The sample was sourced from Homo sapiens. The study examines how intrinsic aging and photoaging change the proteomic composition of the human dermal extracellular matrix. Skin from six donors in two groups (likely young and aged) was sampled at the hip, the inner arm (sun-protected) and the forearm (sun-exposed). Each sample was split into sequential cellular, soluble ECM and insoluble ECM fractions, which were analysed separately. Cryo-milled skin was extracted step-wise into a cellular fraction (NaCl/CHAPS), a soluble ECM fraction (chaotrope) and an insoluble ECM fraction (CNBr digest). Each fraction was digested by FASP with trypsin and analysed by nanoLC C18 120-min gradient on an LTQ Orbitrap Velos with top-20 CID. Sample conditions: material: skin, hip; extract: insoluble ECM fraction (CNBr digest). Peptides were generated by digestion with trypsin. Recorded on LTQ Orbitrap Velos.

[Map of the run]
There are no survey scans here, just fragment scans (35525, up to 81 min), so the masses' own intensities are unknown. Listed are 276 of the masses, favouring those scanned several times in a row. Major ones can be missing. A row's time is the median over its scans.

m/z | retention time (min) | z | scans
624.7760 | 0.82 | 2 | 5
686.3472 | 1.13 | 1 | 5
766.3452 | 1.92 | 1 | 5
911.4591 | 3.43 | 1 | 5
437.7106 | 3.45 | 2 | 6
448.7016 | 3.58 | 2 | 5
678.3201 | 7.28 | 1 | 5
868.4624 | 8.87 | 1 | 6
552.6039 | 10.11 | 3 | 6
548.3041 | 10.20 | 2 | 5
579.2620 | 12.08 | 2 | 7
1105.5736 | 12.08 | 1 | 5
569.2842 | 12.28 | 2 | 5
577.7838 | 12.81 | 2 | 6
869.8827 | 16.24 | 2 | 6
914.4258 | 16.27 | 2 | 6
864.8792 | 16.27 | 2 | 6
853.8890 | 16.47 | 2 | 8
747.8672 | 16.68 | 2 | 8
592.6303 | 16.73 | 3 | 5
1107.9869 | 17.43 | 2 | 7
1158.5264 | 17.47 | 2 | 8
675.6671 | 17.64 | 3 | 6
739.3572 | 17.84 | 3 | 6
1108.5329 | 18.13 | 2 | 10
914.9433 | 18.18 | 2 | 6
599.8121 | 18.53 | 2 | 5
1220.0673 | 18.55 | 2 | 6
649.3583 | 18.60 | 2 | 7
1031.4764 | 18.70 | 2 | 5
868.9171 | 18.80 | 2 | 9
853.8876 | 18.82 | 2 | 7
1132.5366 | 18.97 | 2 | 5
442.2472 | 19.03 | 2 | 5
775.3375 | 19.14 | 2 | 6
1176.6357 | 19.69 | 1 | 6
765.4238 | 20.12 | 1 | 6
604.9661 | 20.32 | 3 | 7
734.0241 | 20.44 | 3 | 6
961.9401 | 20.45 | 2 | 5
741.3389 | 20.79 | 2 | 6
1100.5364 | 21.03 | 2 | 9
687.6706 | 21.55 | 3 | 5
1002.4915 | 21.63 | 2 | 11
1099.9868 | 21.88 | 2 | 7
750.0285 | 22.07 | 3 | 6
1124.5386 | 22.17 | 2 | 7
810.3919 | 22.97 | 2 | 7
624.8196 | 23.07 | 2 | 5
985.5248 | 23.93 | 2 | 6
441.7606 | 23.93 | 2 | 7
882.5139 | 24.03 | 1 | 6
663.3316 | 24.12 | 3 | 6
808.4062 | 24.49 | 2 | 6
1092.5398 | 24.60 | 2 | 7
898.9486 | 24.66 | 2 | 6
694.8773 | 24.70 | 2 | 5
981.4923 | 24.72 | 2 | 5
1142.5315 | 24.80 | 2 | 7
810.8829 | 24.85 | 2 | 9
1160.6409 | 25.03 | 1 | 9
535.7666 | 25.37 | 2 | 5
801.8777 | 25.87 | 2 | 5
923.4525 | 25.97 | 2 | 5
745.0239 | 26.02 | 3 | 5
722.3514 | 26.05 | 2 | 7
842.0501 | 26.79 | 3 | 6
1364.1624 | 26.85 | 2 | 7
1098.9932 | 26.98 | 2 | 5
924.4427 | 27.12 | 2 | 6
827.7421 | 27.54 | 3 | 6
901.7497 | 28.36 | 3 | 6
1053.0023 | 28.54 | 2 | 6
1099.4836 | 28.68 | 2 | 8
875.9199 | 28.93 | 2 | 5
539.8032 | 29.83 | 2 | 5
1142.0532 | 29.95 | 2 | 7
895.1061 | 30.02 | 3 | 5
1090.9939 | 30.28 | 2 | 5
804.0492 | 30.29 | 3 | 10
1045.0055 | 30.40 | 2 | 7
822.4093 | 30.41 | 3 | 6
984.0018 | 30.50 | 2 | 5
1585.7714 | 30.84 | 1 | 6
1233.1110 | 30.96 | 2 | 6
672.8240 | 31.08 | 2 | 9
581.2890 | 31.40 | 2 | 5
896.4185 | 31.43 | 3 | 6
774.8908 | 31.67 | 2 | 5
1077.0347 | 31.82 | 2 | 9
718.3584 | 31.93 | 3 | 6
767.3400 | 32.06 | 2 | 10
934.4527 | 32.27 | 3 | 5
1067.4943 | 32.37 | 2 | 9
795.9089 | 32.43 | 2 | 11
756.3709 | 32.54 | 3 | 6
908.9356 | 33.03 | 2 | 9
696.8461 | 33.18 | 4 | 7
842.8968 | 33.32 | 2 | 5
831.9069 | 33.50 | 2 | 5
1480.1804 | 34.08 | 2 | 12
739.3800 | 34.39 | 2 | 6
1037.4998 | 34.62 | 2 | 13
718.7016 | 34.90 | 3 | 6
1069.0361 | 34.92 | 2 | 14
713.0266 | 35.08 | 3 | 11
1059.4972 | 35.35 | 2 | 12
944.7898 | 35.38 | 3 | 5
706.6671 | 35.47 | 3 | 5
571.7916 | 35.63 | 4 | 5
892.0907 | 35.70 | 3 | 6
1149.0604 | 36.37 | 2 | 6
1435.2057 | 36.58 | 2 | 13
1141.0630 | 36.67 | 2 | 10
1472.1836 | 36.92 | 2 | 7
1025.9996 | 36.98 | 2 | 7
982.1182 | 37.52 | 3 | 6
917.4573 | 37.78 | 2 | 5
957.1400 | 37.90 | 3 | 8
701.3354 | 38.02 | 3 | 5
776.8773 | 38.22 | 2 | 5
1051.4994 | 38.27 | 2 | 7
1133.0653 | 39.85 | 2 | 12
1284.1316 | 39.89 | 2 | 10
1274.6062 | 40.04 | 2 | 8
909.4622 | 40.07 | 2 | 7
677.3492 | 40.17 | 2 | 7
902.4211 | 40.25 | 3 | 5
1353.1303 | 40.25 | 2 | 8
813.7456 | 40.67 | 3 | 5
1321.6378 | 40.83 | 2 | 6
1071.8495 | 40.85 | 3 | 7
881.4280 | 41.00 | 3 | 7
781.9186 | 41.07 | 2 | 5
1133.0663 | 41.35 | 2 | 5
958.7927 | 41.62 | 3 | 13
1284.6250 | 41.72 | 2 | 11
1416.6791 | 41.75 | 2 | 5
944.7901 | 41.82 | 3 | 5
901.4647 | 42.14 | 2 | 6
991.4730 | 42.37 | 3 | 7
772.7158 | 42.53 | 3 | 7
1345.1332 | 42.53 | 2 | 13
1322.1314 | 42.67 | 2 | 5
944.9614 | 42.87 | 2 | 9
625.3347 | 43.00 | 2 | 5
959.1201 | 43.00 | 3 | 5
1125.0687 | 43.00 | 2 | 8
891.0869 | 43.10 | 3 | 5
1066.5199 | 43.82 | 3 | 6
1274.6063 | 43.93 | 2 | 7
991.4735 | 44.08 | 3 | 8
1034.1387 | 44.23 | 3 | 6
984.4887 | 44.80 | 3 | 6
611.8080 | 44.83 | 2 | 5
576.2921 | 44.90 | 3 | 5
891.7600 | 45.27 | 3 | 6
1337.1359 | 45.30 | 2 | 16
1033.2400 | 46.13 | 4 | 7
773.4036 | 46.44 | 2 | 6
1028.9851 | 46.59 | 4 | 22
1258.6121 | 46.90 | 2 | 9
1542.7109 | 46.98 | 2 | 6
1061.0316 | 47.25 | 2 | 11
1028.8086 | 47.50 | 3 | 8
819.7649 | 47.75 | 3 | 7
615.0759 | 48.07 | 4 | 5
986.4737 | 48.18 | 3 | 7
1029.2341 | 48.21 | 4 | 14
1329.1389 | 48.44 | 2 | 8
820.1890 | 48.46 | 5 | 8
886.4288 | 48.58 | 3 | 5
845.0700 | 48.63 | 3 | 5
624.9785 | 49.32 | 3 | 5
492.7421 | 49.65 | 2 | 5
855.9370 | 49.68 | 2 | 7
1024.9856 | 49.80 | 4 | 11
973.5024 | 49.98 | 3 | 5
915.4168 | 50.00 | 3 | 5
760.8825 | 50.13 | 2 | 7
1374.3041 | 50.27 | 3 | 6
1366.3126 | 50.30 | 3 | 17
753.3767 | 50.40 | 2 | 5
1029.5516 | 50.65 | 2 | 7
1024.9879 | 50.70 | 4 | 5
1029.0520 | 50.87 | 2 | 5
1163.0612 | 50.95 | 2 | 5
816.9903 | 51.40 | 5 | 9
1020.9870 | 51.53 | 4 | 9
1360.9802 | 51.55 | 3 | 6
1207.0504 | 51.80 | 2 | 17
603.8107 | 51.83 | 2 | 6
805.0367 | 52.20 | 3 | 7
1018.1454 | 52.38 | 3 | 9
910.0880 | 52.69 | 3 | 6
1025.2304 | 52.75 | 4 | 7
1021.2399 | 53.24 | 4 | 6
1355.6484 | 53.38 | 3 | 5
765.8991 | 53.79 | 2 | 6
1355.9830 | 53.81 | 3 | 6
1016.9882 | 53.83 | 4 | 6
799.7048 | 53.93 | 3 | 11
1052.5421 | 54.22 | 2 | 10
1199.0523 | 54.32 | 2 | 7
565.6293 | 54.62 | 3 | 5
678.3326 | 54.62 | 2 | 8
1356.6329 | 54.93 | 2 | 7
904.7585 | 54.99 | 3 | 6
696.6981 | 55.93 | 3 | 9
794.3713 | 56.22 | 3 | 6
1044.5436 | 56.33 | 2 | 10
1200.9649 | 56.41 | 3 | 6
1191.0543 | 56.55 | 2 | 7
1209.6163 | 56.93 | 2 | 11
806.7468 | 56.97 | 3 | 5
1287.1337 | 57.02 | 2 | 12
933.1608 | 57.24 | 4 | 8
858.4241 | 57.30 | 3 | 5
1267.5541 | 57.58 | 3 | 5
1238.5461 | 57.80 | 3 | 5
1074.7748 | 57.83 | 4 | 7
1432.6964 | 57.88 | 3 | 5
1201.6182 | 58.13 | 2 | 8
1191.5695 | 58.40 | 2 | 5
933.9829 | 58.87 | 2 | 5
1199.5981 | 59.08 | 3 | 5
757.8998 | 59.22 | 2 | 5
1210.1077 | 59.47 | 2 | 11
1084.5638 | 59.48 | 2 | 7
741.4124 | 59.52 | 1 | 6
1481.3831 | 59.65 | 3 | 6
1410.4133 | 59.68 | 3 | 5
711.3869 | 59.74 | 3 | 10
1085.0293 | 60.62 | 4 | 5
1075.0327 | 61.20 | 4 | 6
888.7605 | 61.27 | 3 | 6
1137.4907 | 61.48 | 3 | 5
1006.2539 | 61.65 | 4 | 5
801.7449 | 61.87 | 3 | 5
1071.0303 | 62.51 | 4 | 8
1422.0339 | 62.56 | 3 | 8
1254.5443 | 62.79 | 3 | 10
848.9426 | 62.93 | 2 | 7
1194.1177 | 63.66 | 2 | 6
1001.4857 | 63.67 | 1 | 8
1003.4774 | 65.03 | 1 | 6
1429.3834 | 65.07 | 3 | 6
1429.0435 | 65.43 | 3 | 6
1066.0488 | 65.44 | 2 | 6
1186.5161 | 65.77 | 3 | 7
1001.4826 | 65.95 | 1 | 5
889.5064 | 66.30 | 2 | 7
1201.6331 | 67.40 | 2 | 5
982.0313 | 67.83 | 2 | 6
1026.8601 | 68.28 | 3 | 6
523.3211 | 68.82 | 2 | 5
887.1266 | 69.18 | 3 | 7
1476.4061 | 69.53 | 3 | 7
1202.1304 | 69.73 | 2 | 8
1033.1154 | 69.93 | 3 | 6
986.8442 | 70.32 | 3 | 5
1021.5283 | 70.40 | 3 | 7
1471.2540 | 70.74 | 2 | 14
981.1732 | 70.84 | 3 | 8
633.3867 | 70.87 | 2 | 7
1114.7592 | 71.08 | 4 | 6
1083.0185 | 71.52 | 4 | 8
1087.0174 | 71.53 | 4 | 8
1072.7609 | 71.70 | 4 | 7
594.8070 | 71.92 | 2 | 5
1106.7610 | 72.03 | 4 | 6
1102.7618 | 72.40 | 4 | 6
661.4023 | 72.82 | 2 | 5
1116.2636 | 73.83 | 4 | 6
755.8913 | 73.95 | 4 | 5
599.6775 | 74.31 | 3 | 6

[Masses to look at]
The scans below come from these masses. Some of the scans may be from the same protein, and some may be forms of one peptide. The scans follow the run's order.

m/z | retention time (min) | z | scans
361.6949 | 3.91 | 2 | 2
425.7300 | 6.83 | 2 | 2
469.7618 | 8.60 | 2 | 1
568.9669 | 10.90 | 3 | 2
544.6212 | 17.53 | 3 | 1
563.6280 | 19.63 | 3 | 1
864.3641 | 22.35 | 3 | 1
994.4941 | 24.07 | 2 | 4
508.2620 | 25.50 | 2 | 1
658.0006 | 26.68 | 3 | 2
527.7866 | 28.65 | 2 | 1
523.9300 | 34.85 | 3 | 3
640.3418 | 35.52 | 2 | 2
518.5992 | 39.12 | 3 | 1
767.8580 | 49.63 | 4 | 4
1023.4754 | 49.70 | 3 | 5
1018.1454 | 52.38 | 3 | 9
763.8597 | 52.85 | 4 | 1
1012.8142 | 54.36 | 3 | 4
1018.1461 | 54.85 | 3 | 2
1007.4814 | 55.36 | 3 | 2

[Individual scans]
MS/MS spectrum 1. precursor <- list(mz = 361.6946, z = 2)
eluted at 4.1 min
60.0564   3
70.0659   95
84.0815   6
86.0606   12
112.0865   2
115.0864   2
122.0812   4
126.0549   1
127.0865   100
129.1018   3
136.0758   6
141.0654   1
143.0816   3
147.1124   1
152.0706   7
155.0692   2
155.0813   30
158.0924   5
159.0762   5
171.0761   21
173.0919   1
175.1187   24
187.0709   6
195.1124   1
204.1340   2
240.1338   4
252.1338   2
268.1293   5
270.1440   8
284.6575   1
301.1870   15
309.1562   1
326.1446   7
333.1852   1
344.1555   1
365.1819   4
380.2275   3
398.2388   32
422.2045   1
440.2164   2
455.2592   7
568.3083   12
Proposed peptide: GPP(+15.99)GPPGK (favoured)
Marked peaks: a(2) at 127.09, imm P at 70.07, y(4) at 398.24, b(2) at 155.08, int P(+15.99)G at 171.08, y(3) at 301.19, y(6) at 568.31, y(5) at 455.26, imm K-NH3 at 84.08, b(3) at 268.13, int PP(+15.99)GP at 365.18, a(3) at 240.13, y(4)-H2O at 380.23, int P(+15.99)G-CO at 143.08, y(1)-H2O at 129.10, y(2) at 204.13, int GPP at 252.13, y(7)++ at 333.19, y(1) at 147.11, int PP at 195.11, int GPPG at 309.16, b(5) at 422.20, y(6)++ at 284.66

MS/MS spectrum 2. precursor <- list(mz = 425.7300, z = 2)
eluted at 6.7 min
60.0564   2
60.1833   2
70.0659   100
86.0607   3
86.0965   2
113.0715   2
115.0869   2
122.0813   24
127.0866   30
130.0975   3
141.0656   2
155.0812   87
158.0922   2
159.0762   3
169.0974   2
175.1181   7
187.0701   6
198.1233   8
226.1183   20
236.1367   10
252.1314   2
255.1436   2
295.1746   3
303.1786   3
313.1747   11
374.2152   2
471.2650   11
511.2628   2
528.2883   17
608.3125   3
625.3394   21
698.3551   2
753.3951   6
Proposed peptide: PGAPGPAGAR (secure)
Marked peaks: imm P at 70.07, b(2) at 155.08, a(2) at 127.09, y(7) at 625.34, b(3) at 226.12, y(6) at 528.29, y(7)++ at 313.17, y(5) at 471.27, y(5)++ at 236.14, a(3) at 198.12, y(1) at 175.12, y(9) at 753.40, y(7)-NH3 at 608.31, y(3) at 303.18, y(4) at 374.22, int AP at 169.10, y(1)-NH3 at 158.09, int PGP at 252.13, y(6)-NH3 at 511.26

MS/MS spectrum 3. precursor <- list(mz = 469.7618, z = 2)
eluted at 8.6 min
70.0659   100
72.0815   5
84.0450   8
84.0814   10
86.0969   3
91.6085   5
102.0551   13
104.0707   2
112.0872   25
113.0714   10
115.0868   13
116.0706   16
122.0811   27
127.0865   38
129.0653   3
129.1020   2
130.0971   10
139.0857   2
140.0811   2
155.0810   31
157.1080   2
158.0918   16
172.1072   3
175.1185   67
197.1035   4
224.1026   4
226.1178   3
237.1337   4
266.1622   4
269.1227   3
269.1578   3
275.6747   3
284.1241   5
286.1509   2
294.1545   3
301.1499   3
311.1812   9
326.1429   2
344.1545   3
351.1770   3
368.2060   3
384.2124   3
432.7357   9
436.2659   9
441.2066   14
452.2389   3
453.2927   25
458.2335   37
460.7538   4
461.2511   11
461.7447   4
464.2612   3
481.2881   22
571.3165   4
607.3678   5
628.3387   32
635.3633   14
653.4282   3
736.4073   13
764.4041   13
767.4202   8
Proposed peptide: GPRGLPGER (secure)
Marked peaks: imm P at 70.07, y(1) at 175.12, a(2) at 127.09, y(4) at 458.23, y(6) at 628.34, b(2) at 155.08, a(5) at 453.29, imm R-NH3 at 112.09, b(5) at 481.29, y(1)-NH3 at 158.09, y(4)-NH3 at 441.21, b(7) at 635.36, imm E at 102.06, a(8) at 736.41, b(8) at 764.40, precursor-NH3++ at 461.25, y(8)-NH3++ at 432.74, b(3) at 311.18, imm E-H2O at 84.05, y(7)-NH3 at 767.42, a(7) at 607.37, int PGE at 284.12, y(5) at 571.32, precursor-H2O++ at 460.75, imm L/I at 86.10, b(3)-NH3 at 294.15, y(7)-NH3++ at 384.21, b(4)-NH3 at 351.18, b(5)-NH3 at 464.26, b(4) at 368.21, y(3)-NH3 at 344.15, y(1)-H2O at 157.11, y(2)-H2O at 286.15

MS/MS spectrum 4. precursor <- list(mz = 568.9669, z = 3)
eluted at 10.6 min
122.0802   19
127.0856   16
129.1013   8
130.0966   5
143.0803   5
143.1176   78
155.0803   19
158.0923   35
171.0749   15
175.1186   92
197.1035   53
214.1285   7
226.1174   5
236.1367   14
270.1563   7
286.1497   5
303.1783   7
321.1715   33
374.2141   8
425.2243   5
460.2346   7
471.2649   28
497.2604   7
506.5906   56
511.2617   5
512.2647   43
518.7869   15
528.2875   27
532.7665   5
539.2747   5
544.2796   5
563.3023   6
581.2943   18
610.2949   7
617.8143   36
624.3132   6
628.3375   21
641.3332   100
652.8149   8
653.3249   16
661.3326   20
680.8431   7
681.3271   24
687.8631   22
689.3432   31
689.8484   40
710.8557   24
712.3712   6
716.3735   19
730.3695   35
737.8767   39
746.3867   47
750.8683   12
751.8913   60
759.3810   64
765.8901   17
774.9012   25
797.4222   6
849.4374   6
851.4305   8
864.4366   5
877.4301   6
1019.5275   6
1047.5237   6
Proposed peptide: GLPGERGRP(+15.99)GAP(+15.99)GPAGAR (outside chance); or GLP(+15.99)GERGRPGAP(+15.99)GPAGAR (outside chance)
The peaks do not settle the modification site.
Marked peaks (top candidate): y(7) at 641.33, y(1) at 175.12, a(2) at 143.12, y(16)-NH3++ at 759.38, y(16)+++ at 512.26, b(13)++ at 617.81, b(16)++ at 730.37, y(1)-NH3 at 158.09, y(7)++ at 321.17, y(5) at 471.26, y(6) at 528.29, y(15)-NH3++ at 710.86, int PG at 155.08, b(17)++ at 765.89, int PG-CO at 127.09, int P(+15.99)G at 171.07, y(5)++ at 236.14, y(4) at 374.21, b(9)-NH3++ at 460.23, b(10)++ at 497.26, int RG at 214.13, int RP(+15.99) at 270.16, y(3) at 303.18, y(7)-NH3 at 624.31, b(11)-NH3 at 1047.52, y(8) at 712.37, y(3)-NH3 at 286.15, int GPA at 226.12, y(6)-NH3 at 511.26, int P(+15.99)G-CO at 143.08

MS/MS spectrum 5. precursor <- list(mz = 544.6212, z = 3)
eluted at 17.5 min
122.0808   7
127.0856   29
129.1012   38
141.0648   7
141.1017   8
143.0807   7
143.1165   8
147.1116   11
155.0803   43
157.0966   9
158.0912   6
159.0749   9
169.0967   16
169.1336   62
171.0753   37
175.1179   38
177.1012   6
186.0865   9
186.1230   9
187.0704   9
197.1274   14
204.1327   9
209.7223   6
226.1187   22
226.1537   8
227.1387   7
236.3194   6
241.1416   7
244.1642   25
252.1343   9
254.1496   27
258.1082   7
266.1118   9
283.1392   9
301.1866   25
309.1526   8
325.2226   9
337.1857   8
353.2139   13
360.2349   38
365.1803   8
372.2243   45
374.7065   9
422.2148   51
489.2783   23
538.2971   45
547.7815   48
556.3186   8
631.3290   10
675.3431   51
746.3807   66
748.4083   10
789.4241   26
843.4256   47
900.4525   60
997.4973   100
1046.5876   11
Proposed peptide: PVGVQGPPGPAGEEGKR (secure)
Marked peaks: y(10) at 997.50, y(7) at 746.38, a(2) at 169.13, y(9) at 900.45, y(8)++ at 422.21, y(6) at 675.34, y(11)++ at 547.78, y(8) at 843.43, b(6) at 538.30, int GP at 155.08, y(1) at 175.12, y(3) at 360.23, int VG-CO at 129.10, int GP-CO at 127.09, b(3) at 254.15, b(9) at 789.42, y(4) at 489.28, int GPA at 226.12, int PA at 169.10, b(2) at 197.13, b(4) at 353.21, y(13)-H2O++ at 631.33, int QG at 186.09, int GE at 187.07, int GE-CO at 159.07, a(4) at 325.22, int GPP at 252.13, int QGP at 283.14, int VG at 157.10, int GK at 186.12, int GPPG at 309.15, y(7)-NH3++ at 365.18, a(3) at 226.15, int PA-CO at 141.10, int AGE at 258.11, y(1)-NH3 at 158.09

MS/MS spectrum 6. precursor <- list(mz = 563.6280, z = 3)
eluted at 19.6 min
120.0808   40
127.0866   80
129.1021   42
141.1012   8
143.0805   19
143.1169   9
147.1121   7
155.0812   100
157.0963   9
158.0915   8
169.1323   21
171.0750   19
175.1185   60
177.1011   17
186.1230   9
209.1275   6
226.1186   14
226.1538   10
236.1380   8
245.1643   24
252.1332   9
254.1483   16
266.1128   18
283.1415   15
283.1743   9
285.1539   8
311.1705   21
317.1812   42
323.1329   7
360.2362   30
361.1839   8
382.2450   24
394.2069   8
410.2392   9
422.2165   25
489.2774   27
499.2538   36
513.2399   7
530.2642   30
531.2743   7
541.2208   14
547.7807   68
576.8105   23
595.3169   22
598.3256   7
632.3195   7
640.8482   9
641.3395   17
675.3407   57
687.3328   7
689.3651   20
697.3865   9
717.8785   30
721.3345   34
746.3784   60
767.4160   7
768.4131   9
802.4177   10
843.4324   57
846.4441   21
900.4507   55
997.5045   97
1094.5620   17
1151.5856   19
Compared with scan 5, this peptide measures about 57.02 Da heavier. The peaks in common include that scan's y(4), y(6), y(7), y(8), y(8)++, y(9), y(10) and y(11)++. Moved by the same mass: that scan's b(2) to 254.15 (b(3) here), b(3) to 311.17 (b(4) here), b(4) to 410.24 (b(5) here), b(6) to 595.32 (b(7) here), b(9) to 846.44 (b(10) here).
Proposed peptide: GPVGVQGPPGPAGEEGKR (secure)
Marked peaks: b(2) at 155.08, y(10) at 997.50, a(2) at 127.09, y(11)++ at 547.78, y(1) at 175.12, y(7) at 746.38, y(8) at 843.43, y(6) at 675.34, y(9) at 900.45, int VG-CO at 129.10, y(10)++ at 499.25, y(3) at 360.24, y(4) at 489.28, y(8)++ at 422.22, a(5) at 382.25, b(7) at 595.32, b(4) at 311.17, b(10) at 846.44, y(12) at 1151.59, y(11) at 1094.56, b(3) at 254.15, int QGP at 283.14, int GPA at 226.12, int PAGEEG at 541.22, a(3) at 226.15, a(4) at 283.17, int GK at 186.12, b(5) at 410.24, int VG at 157.10, int GPP at 252.13, y(1)-NH3 at 158.09, int GVQ at 285.15, b(3)-H2O at 236.14

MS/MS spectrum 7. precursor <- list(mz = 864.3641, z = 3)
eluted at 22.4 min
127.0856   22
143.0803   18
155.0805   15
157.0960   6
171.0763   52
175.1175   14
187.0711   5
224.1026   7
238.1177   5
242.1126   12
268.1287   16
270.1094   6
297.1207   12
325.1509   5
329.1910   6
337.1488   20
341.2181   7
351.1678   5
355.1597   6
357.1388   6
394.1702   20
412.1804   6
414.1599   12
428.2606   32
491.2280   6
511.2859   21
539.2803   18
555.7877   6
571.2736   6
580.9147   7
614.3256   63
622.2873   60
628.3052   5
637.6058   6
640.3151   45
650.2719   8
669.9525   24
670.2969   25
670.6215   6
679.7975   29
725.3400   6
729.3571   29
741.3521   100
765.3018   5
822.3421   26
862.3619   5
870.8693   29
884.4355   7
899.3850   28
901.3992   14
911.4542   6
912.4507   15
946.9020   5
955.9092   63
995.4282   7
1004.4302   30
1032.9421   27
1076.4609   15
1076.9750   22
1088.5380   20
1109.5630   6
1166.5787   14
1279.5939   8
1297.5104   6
Proposed peptide: GDP(+15.99)GPSGPP(+15.99)GPP(+15.99)GDDGERGDDGEVGPR (uncertain); or GDPGP(+15.99)SGPP(+15.99)GPP(+15.99)GDDGERGDDGEVGPR (outside chance)
The peaks do not settle the modification site.
Marked peaks (top candidate): y(6) at 614.33, y(19)++ at 955.91, y(12)++ at 622.29, int P(+15.99)G at 171.08, y(4) at 428.26, y(20)++ at 1004.43, y(7) at 729.36, y(17)++ at 870.87, y(13)++ at 679.80, y(18)++ at 899.39, y(21)++ at 1032.94, y(16)++ at 822.34, int GP-CO at 127.09, int P(+15.99)G-CO at 143.08, int P(+15.99)GP at 268.13, y(22)++ at 1076.46, int GP at 155.08, y(9) at 901.40, y(1) at 175.12, int GPS at 242.11, y(20)-H2O++ at 995.43, int GPS-H2O at 224.10, int P(+15.99)GPS at 355.16, y(3) at 329.19, int P(+15.99)GPSG at 412.18, int VG at 157.10, y(17)-NH3++ at 862.36, int GE at 187.07, y(19)-H2O++ at 946.90, int GPP(+15.99)G at 325.15

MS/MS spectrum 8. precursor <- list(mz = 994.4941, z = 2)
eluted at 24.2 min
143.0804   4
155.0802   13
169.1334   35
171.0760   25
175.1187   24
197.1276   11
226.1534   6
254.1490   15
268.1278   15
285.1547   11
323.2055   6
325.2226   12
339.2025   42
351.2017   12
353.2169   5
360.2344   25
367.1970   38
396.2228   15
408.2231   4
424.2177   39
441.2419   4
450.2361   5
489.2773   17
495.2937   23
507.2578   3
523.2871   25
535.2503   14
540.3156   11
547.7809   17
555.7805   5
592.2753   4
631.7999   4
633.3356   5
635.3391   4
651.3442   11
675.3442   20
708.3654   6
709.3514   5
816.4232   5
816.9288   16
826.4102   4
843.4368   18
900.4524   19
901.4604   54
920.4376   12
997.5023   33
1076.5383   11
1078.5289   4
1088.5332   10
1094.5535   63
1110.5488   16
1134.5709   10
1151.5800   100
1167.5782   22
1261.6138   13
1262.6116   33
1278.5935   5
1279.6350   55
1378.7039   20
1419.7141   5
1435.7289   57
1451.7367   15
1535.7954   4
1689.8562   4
Against scan 6, the neutral mass is about 299.11 Da heavier. The peaks in common include that scan's y(4), y(6), y(8), y(9), y(10), y(11), y(11)++ and y(12). Shifted by that mass: scan 6's b(5) to 709.35 (b(8) here).
Proposed peptide: GEP(+15.99)GPVGVQGPPGPAGEEGKR (favoured)
Marked peaks: y(12) at 1151.58, y(11) at 1094.55, y(15) at 1435.73, y(13) at 1279.64, y(19)++ at 901.46, int P(+15.99)GPVG at 424.22, int P(+15.99)GPV at 367.20, int PV-CO at 169.13, y(13)-NH3 at 1262.61, y(10) at 997.50, int P(+15.99)G at 171.08, int P(+15.99)GPVGV at 523.29, y(3) at 360.23, y(1) at 175.12, y(14) at 1378.70, y(6) at 675.34, y(9) at 900.45, y(8) at 843.44, y(11)++ at 547.78, y(4) at 489.28, int GPV at 254.15, int P(+15.99)GP at 268.13, b(6)-H2O at 535.25, y(13)-H2O at 1261.61, int GP at 155.08, int PV at 197.13, y(11)-H2O at 1076.54, int GVQ at 285.15, b(12) at 1088.53, b(8) at 709.35, y(17)++ at 816.42, int PVGV at 353.22, b(7)-H2O at 592.28, y(8)-NH3 at 826.41, int P(+15.99)G-CO at 143.08

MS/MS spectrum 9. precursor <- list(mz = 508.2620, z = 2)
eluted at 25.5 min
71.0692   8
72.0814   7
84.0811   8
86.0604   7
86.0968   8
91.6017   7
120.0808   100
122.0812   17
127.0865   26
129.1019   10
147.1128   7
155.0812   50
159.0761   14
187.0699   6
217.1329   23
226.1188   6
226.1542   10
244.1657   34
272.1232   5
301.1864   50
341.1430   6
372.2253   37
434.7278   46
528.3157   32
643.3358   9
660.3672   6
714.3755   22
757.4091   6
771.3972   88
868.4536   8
Proposed peptide: FPGADGVAGPK (secure)
Marked peaks: imm F at 120.08, y(9) at 771.40, int PG at 155.08, y(3) at 301.19, y(10)++ at 434.73, y(4) at 372.23, y(2) at 244.17, y(6) at 528.32, int PG-CO at 127.09, a(2) at 217.13, y(8) at 714.38, int AD-CO at 159.08, y(1)-H2O at 129.10, y(2)-H2O at 226.15, y(7) at 643.34, y(10) at 868.45, imm K-NH3 at 84.08, y(1) at 147.11, imm V at 72.08, int PGAD at 341.14, int AD at 187.07, int PGA at 226.12, int DGV at 272.12

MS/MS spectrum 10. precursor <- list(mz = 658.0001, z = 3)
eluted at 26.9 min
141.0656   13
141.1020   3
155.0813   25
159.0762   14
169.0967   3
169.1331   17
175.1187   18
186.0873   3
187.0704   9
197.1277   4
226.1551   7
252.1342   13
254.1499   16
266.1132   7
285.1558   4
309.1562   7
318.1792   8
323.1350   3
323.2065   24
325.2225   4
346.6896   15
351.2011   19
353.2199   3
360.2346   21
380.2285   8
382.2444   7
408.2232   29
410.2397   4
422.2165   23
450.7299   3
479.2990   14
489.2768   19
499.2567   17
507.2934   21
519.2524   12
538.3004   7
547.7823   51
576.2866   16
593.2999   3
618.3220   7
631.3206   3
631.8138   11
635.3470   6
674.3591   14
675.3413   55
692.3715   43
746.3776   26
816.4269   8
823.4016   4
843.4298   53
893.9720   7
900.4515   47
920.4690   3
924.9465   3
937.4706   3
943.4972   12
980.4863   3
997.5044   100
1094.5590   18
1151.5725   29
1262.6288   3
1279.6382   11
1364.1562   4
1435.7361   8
Compared with scan 6, the neutral mass is about 283.12 Da heavier. Shared peaks include that scan's y(8), y(8)++, y(9), y(10), y(10)++, y(11), y(11)++ and y(12).
Proposed peptide: GEPGPVGVQGPPGPAGEEGKR (secure)
Marked peaks: y(10) at 997.50, y(6) at 675.34, y(8) at 843.43, y(11)++ at 547.78, y(9) at 900.45, int PGPVG at 408.22, y(12) at 1151.57, y(7) at 746.38, int PG at 155.08, y(8)++ at 422.22, y(3) at 360.23, int PGPVGV at 507.29, int PGPV at 351.20, y(4) at 489.28, y(1) at 175.12, y(11) at 1094.56, int PV-CO at 169.13, y(10)++ at 499.26, int GPV at 254.15, a(2) at 159.08, int PGP at 252.13, b(6)-H2O at 519.25, y(13)-NH3++ at 631.81, y(13) at 1279.64, b(2) at 187.07, y(17)++ at 816.43, y(15) at 1435.74, int GPPG at 309.16, b(3)-H2O at 266.11, int PVGVQG at 538.30, y(5) at 618.32, int PV at 197.13, int GVQ at 285.16, int QG at 186.09, int PA-CO at 141.10, y(9)++ at 450.73, int PVGV at 353.22, b(4)-H2O at 323.14, y(10)-NH3 at 980.49, int PA at 169.10, y(13)-H2O++ at 631.32

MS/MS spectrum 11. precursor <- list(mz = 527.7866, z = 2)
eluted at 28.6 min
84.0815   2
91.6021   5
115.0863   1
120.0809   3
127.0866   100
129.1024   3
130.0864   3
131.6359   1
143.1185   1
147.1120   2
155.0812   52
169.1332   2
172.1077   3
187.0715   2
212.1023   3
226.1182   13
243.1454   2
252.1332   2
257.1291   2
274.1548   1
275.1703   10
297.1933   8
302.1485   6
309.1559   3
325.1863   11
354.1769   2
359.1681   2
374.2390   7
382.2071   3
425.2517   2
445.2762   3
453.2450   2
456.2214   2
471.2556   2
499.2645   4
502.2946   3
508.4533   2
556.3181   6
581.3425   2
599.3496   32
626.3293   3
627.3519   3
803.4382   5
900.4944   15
Proposed peptide: GPPGFPGAVGAK (secure)
Marked peaks: a(2) at 127.09, b(2) at 155.08, y(7) at 599.35, y(10) at 900.49, int PGA at 226.12, int PGAV at 325.19, y(3) at 275.17, y(4) at 374.24, int PGF at 302.15, y(9) at 803.44, imm F at 120.08, y(1)-H2O at 129.10, y(6) at 502.29, y(5) at 445.28, y(1)-NH3 at 130.09, int PGAVG at 382.21, b(4) at 309.16, imm K-NH3 at 84.08, int PGAVGA at 453.25, b(5) at 456.22, y(1) at 147.11, b(3) at 252.13, int GFPG at 359.17

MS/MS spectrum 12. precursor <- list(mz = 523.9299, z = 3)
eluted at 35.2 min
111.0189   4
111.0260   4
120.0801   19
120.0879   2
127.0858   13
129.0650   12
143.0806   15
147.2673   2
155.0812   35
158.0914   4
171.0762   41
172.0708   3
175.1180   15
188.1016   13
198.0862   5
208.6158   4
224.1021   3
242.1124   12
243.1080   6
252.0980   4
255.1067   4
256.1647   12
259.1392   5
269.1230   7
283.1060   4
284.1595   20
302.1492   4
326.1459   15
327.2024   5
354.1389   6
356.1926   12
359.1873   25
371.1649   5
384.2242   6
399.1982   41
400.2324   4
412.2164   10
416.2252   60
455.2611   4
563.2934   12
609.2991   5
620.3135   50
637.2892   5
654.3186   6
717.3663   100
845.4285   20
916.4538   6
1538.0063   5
Proposed peptide: GANGAP(+15.99)GIAGAPGFP(+15.99)GAR (favoured)
Marked peaks: y(7) at 717.37, y(4) at 416.23, y(6) at 620.31, int P(+15.99)G at 171.08, y(4)-NH3 at 399.20, int PG at 155.08, y(7)++ at 359.19, y(9) at 845.43, int P(+15.99)GI at 284.16, imm F at 120.08, y(1) at 175.12, int P(+15.99)G-CO at 143.08, int PG-CO at 127.09, b(2) at 129.07, y(5) at 563.29, int GAP(+15.99) at 242.11, int P(+15.99)GIAG at 412.22, y(10) at 916.45, b(8) at 654.32, b(5)-NH3 at 354.14, b(3) at 243.11, b(8)-NH3 at 637.29, b(5) at 371.16, y(4)++ at 208.62, y(1)-NH3 at 158.09, y(6)-NH3++ at 302.15, b(4)-NH3 at 283.11, int NG at 172.07

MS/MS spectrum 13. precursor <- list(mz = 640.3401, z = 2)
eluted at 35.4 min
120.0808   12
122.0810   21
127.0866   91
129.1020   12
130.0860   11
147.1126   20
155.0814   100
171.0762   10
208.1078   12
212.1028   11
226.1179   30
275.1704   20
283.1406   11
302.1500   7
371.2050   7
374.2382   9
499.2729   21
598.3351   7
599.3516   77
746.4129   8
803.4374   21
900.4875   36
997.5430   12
Relative to scan 11, the neutral mass is about 225.11 Da heavier. The peaks in common include scan 11's b(2), y(1), y(3), y(4), y(7), y(9) and y(10).
Proposed peptide: GPAGPPGFPGAVGAK (secure)
Marked peaks: b(2) at 155.08, a(2) at 127.09, y(7) at 599.35, y(10) at 900.49, b(3) at 226.12, y(9) at 803.44, y(11)++ at 499.27, y(1) at 147.11, y(3) at 275.17, y(1)-H2O at 129.10, b(3)-H2O at 208.11, y(11) at 997.54, imm F at 120.08, y(1)-NH3 at 130.09, b(4) at 283.14, y(4) at 374.24, y(8) at 746.41, int PGF at 302.15

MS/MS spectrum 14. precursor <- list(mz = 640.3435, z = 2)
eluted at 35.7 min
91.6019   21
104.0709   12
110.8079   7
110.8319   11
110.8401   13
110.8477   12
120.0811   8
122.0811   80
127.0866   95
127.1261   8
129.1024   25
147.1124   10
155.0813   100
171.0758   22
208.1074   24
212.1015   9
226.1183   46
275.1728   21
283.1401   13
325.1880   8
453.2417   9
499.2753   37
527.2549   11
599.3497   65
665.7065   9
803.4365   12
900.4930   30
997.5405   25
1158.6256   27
Same precursor as scan 13 and at about the same time. Shared peaks include scan 13's b(4), y(1), y(3), y(7), y(9), y(10), y(11) and y(11)++.
Proposed peptide: GPAGPPGFPGAVGAK (secure)
Marked peaks: b(2) at 155.08, a(2) at 127.09, y(7) at 599.35, b(3) at 226.12, y(11)++ at 499.28, y(10) at 900.49, y(1)-H2O at 129.10, y(11) at 997.54, b(3)-H2O at 208.11, y(3) at 275.17, b(4) at 283.14, y(9) at 803.44, y(1) at 147.11, int PGAVGA at 453.24, int PGAV at 325.19, imm F at 120.08

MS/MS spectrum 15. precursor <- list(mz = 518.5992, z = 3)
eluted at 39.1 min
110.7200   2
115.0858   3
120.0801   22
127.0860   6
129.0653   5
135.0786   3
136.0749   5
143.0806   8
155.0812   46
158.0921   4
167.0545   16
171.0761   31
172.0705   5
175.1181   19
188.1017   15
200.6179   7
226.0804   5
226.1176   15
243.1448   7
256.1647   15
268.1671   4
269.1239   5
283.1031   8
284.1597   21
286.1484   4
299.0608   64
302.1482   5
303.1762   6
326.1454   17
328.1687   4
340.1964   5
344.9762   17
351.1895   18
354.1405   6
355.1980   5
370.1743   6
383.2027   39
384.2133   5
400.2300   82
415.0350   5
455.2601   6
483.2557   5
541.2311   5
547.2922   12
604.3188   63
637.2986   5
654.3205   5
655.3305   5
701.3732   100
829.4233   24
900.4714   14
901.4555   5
Proposed peptide: GANGAP(+15.99)GIAGAPGFPGAR (favoured)
Marked peaks: y(7) at 701.37, y(4) at 400.23, y(6) at 604.32, int PG at 155.08, y(4)-NH3 at 383.20, int P(+15.99)G at 171.08, y(9) at 829.42, imm F at 120.08, int P(+15.99)GI at 284.16, y(1) at 175.12, y(7)++ at 351.19, int GAP at 226.12, y(10) at 900.47, y(5) at 547.29, b(4)-NH3 at 283.10, int P(+15.99)G-CO at 143.08, y(4)++ at 200.62, b(5)-NH3 at 354.14, y(3) at 303.18, int PG-CO at 127.09, b(7) at 541.23, b(2) at 129.07, int PGF at 302.15, b(8)-NH3 at 637.30, b(8) at 654.32, int P(+15.99)GIAGA at 483.26, b(3)-NH3 at 226.08, int AP(+15.99)GI at 355.20, int NG at 172.07, y(3)-NH3 at 286.15, y(1)-NH3 at 158.09

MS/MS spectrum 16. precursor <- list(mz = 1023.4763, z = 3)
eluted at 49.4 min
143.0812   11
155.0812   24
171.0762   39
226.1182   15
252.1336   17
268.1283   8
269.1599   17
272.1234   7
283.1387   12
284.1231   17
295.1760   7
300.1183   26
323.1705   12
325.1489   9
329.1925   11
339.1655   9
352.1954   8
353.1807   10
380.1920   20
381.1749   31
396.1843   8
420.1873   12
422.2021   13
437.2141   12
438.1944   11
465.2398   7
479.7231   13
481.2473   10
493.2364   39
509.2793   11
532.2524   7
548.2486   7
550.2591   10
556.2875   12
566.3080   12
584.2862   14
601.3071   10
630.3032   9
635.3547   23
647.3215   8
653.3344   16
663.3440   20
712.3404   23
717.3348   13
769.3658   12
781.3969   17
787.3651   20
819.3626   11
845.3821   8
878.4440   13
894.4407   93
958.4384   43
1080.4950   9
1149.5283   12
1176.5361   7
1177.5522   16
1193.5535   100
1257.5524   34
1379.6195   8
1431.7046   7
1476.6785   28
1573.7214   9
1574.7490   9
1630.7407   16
Proposed peptide: GLP(+15.99)GPPGAPGPQGFQGPPGEP(+15.99)GEP(+15.99)GASGPM(+15.99)GPR (outside chance); or GLP(+15.99)GPPGAPGPQGFQGPPGEP(+15.99)GEP(+15.99)GASGP(+15.99)MGPR (outside chance)
The peaks do not settle the modification site.
Marked peaks (top candidate): y(13)-CH4SO at 1193.55, y(10)-CH4SO at 894.44, y(10) at 958.44, y(13) at 1257.55, b(8) at 663.34, y(17)-CH4SO++ at 787.37, y(9)-CH4SO at 781.40, y(7)-CH4SO at 653.33, y(18)-CH4SO at 1630.74, y(7) at 717.33, y(10)++ at 479.72, b(4)-H2O at 323.17, y(17)++ at 819.36, y(5)-CH4SO at 509.28, y(3) at 329.19, y(17)-CH4SO at 1573.72, y(6) at 630.30, y(15)-CH4SO at 1379.62, b(16) at 1431.70

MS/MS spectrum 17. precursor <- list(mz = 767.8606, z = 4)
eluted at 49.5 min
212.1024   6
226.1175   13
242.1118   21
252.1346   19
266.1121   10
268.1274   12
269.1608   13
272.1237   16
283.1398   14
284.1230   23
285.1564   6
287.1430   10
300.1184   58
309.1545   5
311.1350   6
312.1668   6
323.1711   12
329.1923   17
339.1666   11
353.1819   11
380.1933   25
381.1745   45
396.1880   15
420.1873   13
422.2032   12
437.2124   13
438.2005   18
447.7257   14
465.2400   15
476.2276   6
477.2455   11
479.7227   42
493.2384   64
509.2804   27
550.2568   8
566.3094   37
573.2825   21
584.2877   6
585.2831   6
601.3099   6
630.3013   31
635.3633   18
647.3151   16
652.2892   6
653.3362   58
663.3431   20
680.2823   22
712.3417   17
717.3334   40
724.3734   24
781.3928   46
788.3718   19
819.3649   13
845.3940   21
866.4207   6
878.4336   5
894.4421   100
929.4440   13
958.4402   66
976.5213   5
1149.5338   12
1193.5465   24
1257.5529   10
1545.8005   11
Proposed peptide: GLP(+15.99)GPPGAPGPQGFQGPPGEP(+15.99)GEP(+15.99)GASGPM(+15.99)GPR (outside chance); or GLPGPP(+15.99)GAPGPQGFQGPPGEP(+15.99)GEP(+15.99)GASGPM(+15.99)GPR (outside chance)
The peaks do not settle the modification site.
Marked peaks (top candidate): y(10)-CH4SO at 894.44, y(10) at 958.44, int P(+15.99)GPPGA at 493.24, int GEP(+15.99) at 300.12, y(7)-CH4SO at 653.34, y(9)-CH4SO at 781.39, int PPGE at 381.17, y(10)++ at 479.72, y(7) at 717.33, y(6) at 630.30, y(5)-CH4SO at 509.28, int PGPQ at 380.19, y(8)-CH4SO at 724.37, y(13)-CH4SO at 1193.55, int PGE at 284.12, int P(+15.99)GA at 242.11, y(9) at 845.39, y(5) at 573.28, b(8) at 663.34, int GPP at 252.13, y(8) at 788.37, y(3) at 329.19, y(10)-CH4SO++ at 447.73, int GPQ at 283.14, y(17)++ at 819.36, int PGA at 226.12, int PGPQG at 437.21, int P(+15.99)GPPG at 422.20, int P(+15.99)GP at 268.13, b(4)-H2O at 323.17, int PPGAPG at 477.25, int PGE-H2O at 266.11, y(13) at 1257.55, y(5)++ at 287.14, y(4) at 476.23, y(3)-NH3 at 312.17, int GPPG at 309.15

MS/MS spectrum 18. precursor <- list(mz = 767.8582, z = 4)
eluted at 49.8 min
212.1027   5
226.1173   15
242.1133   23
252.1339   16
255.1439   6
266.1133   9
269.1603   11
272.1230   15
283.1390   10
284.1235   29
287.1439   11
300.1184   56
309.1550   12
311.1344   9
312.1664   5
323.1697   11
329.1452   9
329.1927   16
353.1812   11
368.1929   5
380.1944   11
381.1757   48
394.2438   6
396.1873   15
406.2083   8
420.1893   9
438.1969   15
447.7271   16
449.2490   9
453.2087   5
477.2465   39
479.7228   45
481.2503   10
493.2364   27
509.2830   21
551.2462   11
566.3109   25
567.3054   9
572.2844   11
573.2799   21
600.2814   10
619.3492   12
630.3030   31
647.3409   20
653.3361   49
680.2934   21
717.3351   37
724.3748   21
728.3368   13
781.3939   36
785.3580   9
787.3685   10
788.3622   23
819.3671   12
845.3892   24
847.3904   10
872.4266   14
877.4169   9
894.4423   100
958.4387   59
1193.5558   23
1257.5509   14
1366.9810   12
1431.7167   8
Proposed peptide: GLPGPPGAP(+15.99)GPQGFQGPPGEP(+15.99)GEP(+15.99)GASGP(+15.99)MGPR (outside chance); or GLPGPPGAP(+15.99)GPQGFQGPPGEP(+15.99)GEP(+15.99)GASGPM(+15.99)GPR (outside chance); or GLP(+15.99)GPPGAPGPQGFQGPPGEP(+15.99)GEP(+15.99)GASGP(+15.99)MGPR (outside chance)
The peaks do not settle the modification site.
Marked peaks (top candidate): y(10) at 958.44, int GEP(+15.99) at 300.12, int PPGE at 381.18, y(10)++ at 479.72, int PGPPGA at 477.25, y(7) at 717.34, y(6) at 630.30, int PGE at 284.12, int PPGAP(+15.99)G at 493.24, y(9) at 845.39, int GAP(+15.99) at 242.11, y(8) at 788.36, y(5) at 573.28, int PGP at 252.13, y(3) at 329.19, int PGA at 226.12, int P(+15.99)GPQ at 396.19, y(13) at 1257.55, int GPPG at 309.16, y(17)++ at 819.37, y(5)++ at 287.14, int QGPP at 380.19, int PPGEP(+15.99)G at 551.25, int PPGA at 323.17, int GPQ at 283.14, int P(+15.99)GAS at 329.15, int PGE-H2O at 266.11, int PGPPG at 406.21, b(16) at 1431.72, y(2)-NH3 at 255.14, int P(+15.99)GPQG at 453.21, y(3)-NH3 at 312.17

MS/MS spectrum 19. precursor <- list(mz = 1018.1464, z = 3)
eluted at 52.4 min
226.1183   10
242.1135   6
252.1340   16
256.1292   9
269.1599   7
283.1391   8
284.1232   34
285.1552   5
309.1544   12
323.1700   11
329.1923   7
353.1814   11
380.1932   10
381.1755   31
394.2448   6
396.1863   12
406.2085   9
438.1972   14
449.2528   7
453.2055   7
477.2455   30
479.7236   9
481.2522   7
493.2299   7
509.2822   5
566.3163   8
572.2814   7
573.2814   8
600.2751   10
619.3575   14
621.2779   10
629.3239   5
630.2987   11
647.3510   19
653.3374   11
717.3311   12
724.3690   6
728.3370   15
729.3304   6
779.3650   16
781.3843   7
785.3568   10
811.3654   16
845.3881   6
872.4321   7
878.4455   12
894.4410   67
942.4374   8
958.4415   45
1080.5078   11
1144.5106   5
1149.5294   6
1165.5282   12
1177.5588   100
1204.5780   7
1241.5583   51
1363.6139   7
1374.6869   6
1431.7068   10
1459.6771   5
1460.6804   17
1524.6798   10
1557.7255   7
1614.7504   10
Proposed peptide: GLPGPPGAP(+15.99)GPQGFQGPPGEPGEP(+15.99)GASGPM(+15.99)GPR (outside chance); or GLPGPPGAP(+15.99)GPQGFQGPPGEPGEP(+15.99)GASGP(+15.99)MGPR (outside chance)
The peaks do not settle the modification site.
Marked peaks (top candidate): y(13)-CH4SO at 1177.56, y(10)-CH4SO at 894.44, y(13) at 1241.56, y(10) at 958.44, int PGE at 284.12, int PPGE at 381.18, int PGPPGA at 477.25, b(8) at 647.35, y(16)-CH4SO at 1460.68, y(17)-CH4SO++ at 779.37, int PGP at 252.13, y(17)++ at 811.37, int PGEPG at 438.20, a(8) at 619.36, int P(+15.99)GPQ at 396.19, y(7) at 717.33, int GPPG at 309.15, y(7)-CH4SO at 653.34, int PPGA at 323.17, y(6) at 630.30, y(12)-CH4SO at 1080.51, int P(+15.99)GPQGF at 600.28, y(18)-CH4SO at 1614.75, b(16) at 1431.71, int QGPP at 380.19, y(16) at 1524.68, int PGA at 226.12, y(13)++ at 621.28, int PGPPG at 406.21, y(10)++ at 479.72, y(5) at 573.28, int GPQ at 283.14, y(3) at 329.19, y(17)-CH4SO at 1557.73, int P(+15.99)GPQG at 453.21, int GAP(+15.99) at 242.11, y(9) at 845.39, y(8)-CH4SO at 724.37, b(15) at 1374.69, y(12) at 1144.51, y(5)-CH4SO at 509.28

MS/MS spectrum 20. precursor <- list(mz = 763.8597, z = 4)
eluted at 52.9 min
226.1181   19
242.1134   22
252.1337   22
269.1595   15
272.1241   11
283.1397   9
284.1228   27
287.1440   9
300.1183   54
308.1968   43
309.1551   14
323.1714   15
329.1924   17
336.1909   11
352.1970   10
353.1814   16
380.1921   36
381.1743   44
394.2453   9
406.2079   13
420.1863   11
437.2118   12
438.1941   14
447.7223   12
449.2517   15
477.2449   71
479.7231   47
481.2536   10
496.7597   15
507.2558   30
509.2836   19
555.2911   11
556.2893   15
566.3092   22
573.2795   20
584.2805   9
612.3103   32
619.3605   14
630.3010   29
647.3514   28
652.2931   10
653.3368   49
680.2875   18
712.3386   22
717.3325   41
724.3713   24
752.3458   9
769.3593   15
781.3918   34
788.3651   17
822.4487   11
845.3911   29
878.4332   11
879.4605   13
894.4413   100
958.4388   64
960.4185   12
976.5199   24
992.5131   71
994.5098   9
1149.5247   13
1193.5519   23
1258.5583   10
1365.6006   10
Proposed peptide: GLPGPPGAPGPQGFQGPPGEP(+15.99)GEP(+15.99)GASGPM(+15.99)GPR (outside chance); or GLPGPPGAPGPQGFQGPP(+15.99)GEPGEP(+15.99)GASGPM(+15.99)GPR (outside chance); or GLPGPPGAP(+15.99)GPQGFQGPPGEPGEP(+15.99)GASGPM(+15.99)GPR (outside chance); or GLPGPPGAPGPQGFQGPPGEP(+15.99)GEP(+15.99)GASGP(+15.99)MGPR (outside chance)
The peaks do not settle the modification site.
Marked peaks (top candidate): y(10)-CH4SO at 894.44, int PGPPGA at 477.24, y(10) at 958.44, int GEP(+15.99) at 300.12, y(7)-CH4SO at 653.34, y(10)++ at 479.72, int PPGE at 381.17, y(7) at 717.33, int PGPQ at 380.19, y(9)-CH4SO at 781.39, y(6) at 630.30, y(9) at 845.39, b(8) at 647.35, int PGE at 284.12, y(8)-CH4SO at 724.37, y(13)-CH4SO at 1193.55, int P(+15.99)GA at 242.11, int PGP at 252.13, y(5) at 573.28, int PGA at 226.12, y(5)-CH4SO at 509.28, y(3) at 329.19, y(8) at 788.37, int PPGA at 323.17, int GPPG at 309.16, int PGPPG at 406.21, y(10)-CH4SO++ at 447.72, int PGPQG at 437.21, y(27)-H2O++ at 1258.56, y(5)++ at 287.14, int GPQ at 283.14, int PGPQGF at 584.28

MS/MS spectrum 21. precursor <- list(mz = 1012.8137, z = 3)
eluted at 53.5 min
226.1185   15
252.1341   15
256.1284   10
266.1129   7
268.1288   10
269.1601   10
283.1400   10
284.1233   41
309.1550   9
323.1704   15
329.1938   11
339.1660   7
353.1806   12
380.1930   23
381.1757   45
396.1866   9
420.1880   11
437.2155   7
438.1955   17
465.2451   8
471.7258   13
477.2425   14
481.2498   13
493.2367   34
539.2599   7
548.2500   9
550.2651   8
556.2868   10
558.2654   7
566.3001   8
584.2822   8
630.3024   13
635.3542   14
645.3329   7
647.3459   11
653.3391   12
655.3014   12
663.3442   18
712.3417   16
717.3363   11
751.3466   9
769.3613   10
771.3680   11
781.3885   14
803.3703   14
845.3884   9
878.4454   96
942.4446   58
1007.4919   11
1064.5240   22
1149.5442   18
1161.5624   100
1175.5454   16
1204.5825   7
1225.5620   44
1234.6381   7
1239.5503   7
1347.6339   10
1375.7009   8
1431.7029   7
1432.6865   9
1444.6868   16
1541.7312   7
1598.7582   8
Proposed peptide: GLP(+15.99)GPPGAPGPQGFQGPPGEPGEPGASGPM(+15.99)GPR (outside chance); or GLP(+15.99)GPPGAPGPQGFQGPPGEPGEPGASGP(+15.99)MGPR (outside chance)
The peaks do not settle the modification site.
Marked peaks (top candidate): y(13)-CH4SO at 1161.56, y(10)-CH4SO at 878.45, y(10) at 942.44, int PPGE at 381.18, y(13) at 1225.56, int PGE at 284.12, int P(+15.99)GPPGA at 493.24, int PGPQ at 380.19, b(8) at 663.34, int PGEPG at 438.20, y(16)-CH4SO at 1444.69, int PGA at 226.12, int GPP at 252.13, b(4)-H2O at 323.17, a(8) at 635.35, int PPGAPG at 477.24, y(17)++ at 803.37, y(6) at 630.30, y(10)++ at 471.73, y(7)-CH4SO at 653.34, y(11)-CH4SO at 1007.49, y(17)-CH4SO++ at 771.37, y(3) at 329.19, y(7) at 717.34, int P(+15.99)GP at 268.13, int GPQ at 283.14, y(15)-CH4SO at 1347.63, y(9) at 845.39, int GPPG at 309.16, int PGPQGF at 584.28, y(6)-CH4SO at 566.30, y(18)-CH4SO at 1598.76, int PGE-H2O at 266.11, y(17)-CH4SO at 1541.73, b(8)-H2O at 645.33, int PQGFQ at 558.27, b(16) at 1431.70, int PGPQG at 437.22

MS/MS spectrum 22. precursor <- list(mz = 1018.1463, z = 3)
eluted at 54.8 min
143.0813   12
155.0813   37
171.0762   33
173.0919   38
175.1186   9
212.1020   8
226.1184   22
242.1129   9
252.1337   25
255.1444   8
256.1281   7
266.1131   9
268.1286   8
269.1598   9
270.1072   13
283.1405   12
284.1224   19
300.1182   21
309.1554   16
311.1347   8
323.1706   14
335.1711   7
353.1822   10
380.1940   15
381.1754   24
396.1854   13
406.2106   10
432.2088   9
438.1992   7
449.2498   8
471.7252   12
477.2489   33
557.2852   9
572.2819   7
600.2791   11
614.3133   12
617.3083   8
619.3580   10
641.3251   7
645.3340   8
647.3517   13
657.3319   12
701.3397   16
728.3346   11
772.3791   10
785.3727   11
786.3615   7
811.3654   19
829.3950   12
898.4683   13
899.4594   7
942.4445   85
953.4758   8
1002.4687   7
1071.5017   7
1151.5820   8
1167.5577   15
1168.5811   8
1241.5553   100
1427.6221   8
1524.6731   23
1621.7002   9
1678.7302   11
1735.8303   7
Proposed peptide: GLP(+15.99)GPPGAPGPQGFQGPPGEP(+15.99)GEP(+15.99)GASGPMGPR (outside chance); or GLPGPPGAP(+15.99)GPQGFQGPPGEP(+15.99)GEP(+15.99)GASGPMGPR (outside chance)
The peaks do not settle the modification site.
Marked peaks (top candidate): y(13) at 1241.56, y(10) at 942.44, int GPP at 252.13, int PPGE at 381.18, y(16) at 1524.67, int PGA at 226.12, int GEP(+15.99) at 300.12, int PGE at 284.12, y(17)++ at 811.37, y(7) at 701.34, int GPPG at 309.16, int PGPQ at 380.19, b(4)-H2O at 323.17, y(10)++ at 471.73, y(6) at 614.31, int GPQ at 283.14, y(9) at 829.40, y(18) at 1678.73, y(8) at 772.38, y(5) at 557.29, int P(+15.99)GA at 242.11, int PGE-H2O at 266.11, y(1) at 175.12, y(15) at 1427.62, b(8)-H2O at 645.33, y(2)-NH3 at 255.14, int P(+15.99)GP at 268.13

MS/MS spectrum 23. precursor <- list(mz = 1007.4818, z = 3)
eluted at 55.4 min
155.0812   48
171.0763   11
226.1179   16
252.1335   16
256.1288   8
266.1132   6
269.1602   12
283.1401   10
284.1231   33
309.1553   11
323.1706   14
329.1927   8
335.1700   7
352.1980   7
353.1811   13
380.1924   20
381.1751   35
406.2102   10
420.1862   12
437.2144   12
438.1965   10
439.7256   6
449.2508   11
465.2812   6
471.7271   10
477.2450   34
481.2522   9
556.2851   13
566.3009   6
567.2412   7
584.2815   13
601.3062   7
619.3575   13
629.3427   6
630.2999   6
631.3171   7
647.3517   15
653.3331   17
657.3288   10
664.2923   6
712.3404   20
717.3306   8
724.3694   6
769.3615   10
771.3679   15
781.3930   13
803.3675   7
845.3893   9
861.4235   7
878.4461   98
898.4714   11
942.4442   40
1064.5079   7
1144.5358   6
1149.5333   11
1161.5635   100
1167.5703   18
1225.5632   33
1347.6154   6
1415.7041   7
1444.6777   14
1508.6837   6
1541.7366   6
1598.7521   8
Proposed peptide: GLPGPPGAPGPQGFQGPPGEPGEPGASGPM(+15.99)GPR (outside chance); or GLPGPPGAPGPQGFQGPPGEPGEPGASGP(+15.99)MGPR (outside chance)
The peaks do not settle the modification site.
Marked peaks (top candidate): y(13)-CH4SO at 1161.56, y(10)-CH4SO at 878.45, y(10) at 942.44, y(13) at 1225.56, y(7)-CH4SO at 653.33, y(17)-CH4SO++ at 771.37, b(8) at 647.35, y(16)-CH4SO at 1444.68, a(8) at 619.36, y(9)-CH4SO at 781.39, b(11) at 898.47, y(10)++ at 471.73, y(9) at 845.39, y(7) at 717.33, y(18)-CH4SO at 1598.75, y(3) at 329.19, y(12)-CH4SO at 1064.51, y(17)++ at 803.37, b(16) at 1415.70, y(16) at 1508.68, y(17)-CH4SO at 1541.74, y(8)-CH4SO at 724.37, y(10)-CH4SO++ at 439.73, y(6)-CH4SO at 566.30, b(8)-H2O at 629.34, y(6) at 630.30

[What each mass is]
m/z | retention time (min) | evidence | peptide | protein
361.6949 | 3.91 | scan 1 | GPP(+15.99)GPPGK (uncertain) | COL1A1 (or a close relative), if the peptide is right
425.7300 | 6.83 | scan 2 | PGAPGPAGAR | COL1A1
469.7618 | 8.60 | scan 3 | GPRGLPGER | COL1A1 (or a close relative)
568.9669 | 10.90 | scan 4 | GLPGERGRP(+15.99)GAP(+15.99)GPAGAR (only a guess) | COL1A1, if the peptide is right
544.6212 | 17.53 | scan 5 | PVGVQGPPGPAGEEGKR | COL1A1
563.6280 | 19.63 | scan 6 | GPVGVQGPPGPAGEEGKR | COL1A1
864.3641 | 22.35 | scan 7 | GDP(+15.99)GPSGPP(+15.99)GPP(+15.99)GDDGERGDDGEVGPR (uncertain) | COL5A1, if the peptide is right
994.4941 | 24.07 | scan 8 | GEP(+15.99)GPVGVQGPPGPAGEEGKR (uncertain) | COL1A1, if the peptide is right
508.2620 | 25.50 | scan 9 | FPGADGVAGPK | COL1A1
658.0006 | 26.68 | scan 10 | GEPGPVGVQGPPGPAGEEGKR | COL1A1
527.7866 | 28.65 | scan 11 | GPPGFPGAVGAK | COL1A1
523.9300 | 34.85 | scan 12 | GANGAP(+15.99)GIAGAPGFP(+15.99)GAR (uncertain) | COL1A1, if the peptide is right
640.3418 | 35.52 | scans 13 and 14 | GPAGPPGFPGAVGAK | COL1A1
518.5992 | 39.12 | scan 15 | GANGAP(+15.99)GIAGAPGFPGAR (uncertain) | COL1A1, if the peptide is right
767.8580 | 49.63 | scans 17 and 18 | GLP(+15.99)GPPGAPGPQGFQGPPGEP(+15.99)GEP(+15.99)GASGPM(+15.99)GPR (only a guess) | COL1A1, if the peptide is right
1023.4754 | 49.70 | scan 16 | GLP(+15.99)GPPGAPGPQGFQGPPGEP(+15.99)GEP(+15.99)GASGPM(+15.99)GPR (only a guess) | COL1A1, if the peptide is right
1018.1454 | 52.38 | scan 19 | GLPGPPGAP(+15.99)GPQGFQGPPGEPGEP(+15.99)GASGPM(+15.99)GPR (only a guess) | COL1A1, if the peptide is right
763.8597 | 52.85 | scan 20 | GLPGPPGAPGPQGFQGPPGEP(+15.99)GEP(+15.99)GASGPM(+15.99)GPR (only a guess) | COL1A1, if the peptide is right
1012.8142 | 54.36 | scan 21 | GLP(+15.99)GPPGAPGPQGFQGPPGEPGEPGASGPM(+15.99)GPR (only a guess) | COL1A1, if the peptide is right
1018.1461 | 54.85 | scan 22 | GLP(+15.99)GPPGAPGPQGFQGPPGEP(+15.99)GEP(+15.99)GASGPMGPR (only a guess) | COL1A1, if the peptide is right
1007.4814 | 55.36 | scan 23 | GLPGPPGAPGPQGFQGPPGEPGEPGASGPM(+15.99)GPR (only a guess) | COL1A1, if the peptide is right

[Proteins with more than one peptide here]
- Scans 2, 3, 5, 6, 9, 10, 11, 13 and 14: 8 peptides of Collagen alpha-1(I) chain (COL1A1, P02452). These scans cover residues 302-310, 313-322, 338-352, 449-469 and 495-505 of its 1464 residues. 1 of the peptides could also come from a close relative. Scans 1, 4, 8, 12, 15, 16, 17, 18, 19, 20, 21, 22 and 23 may belong here too.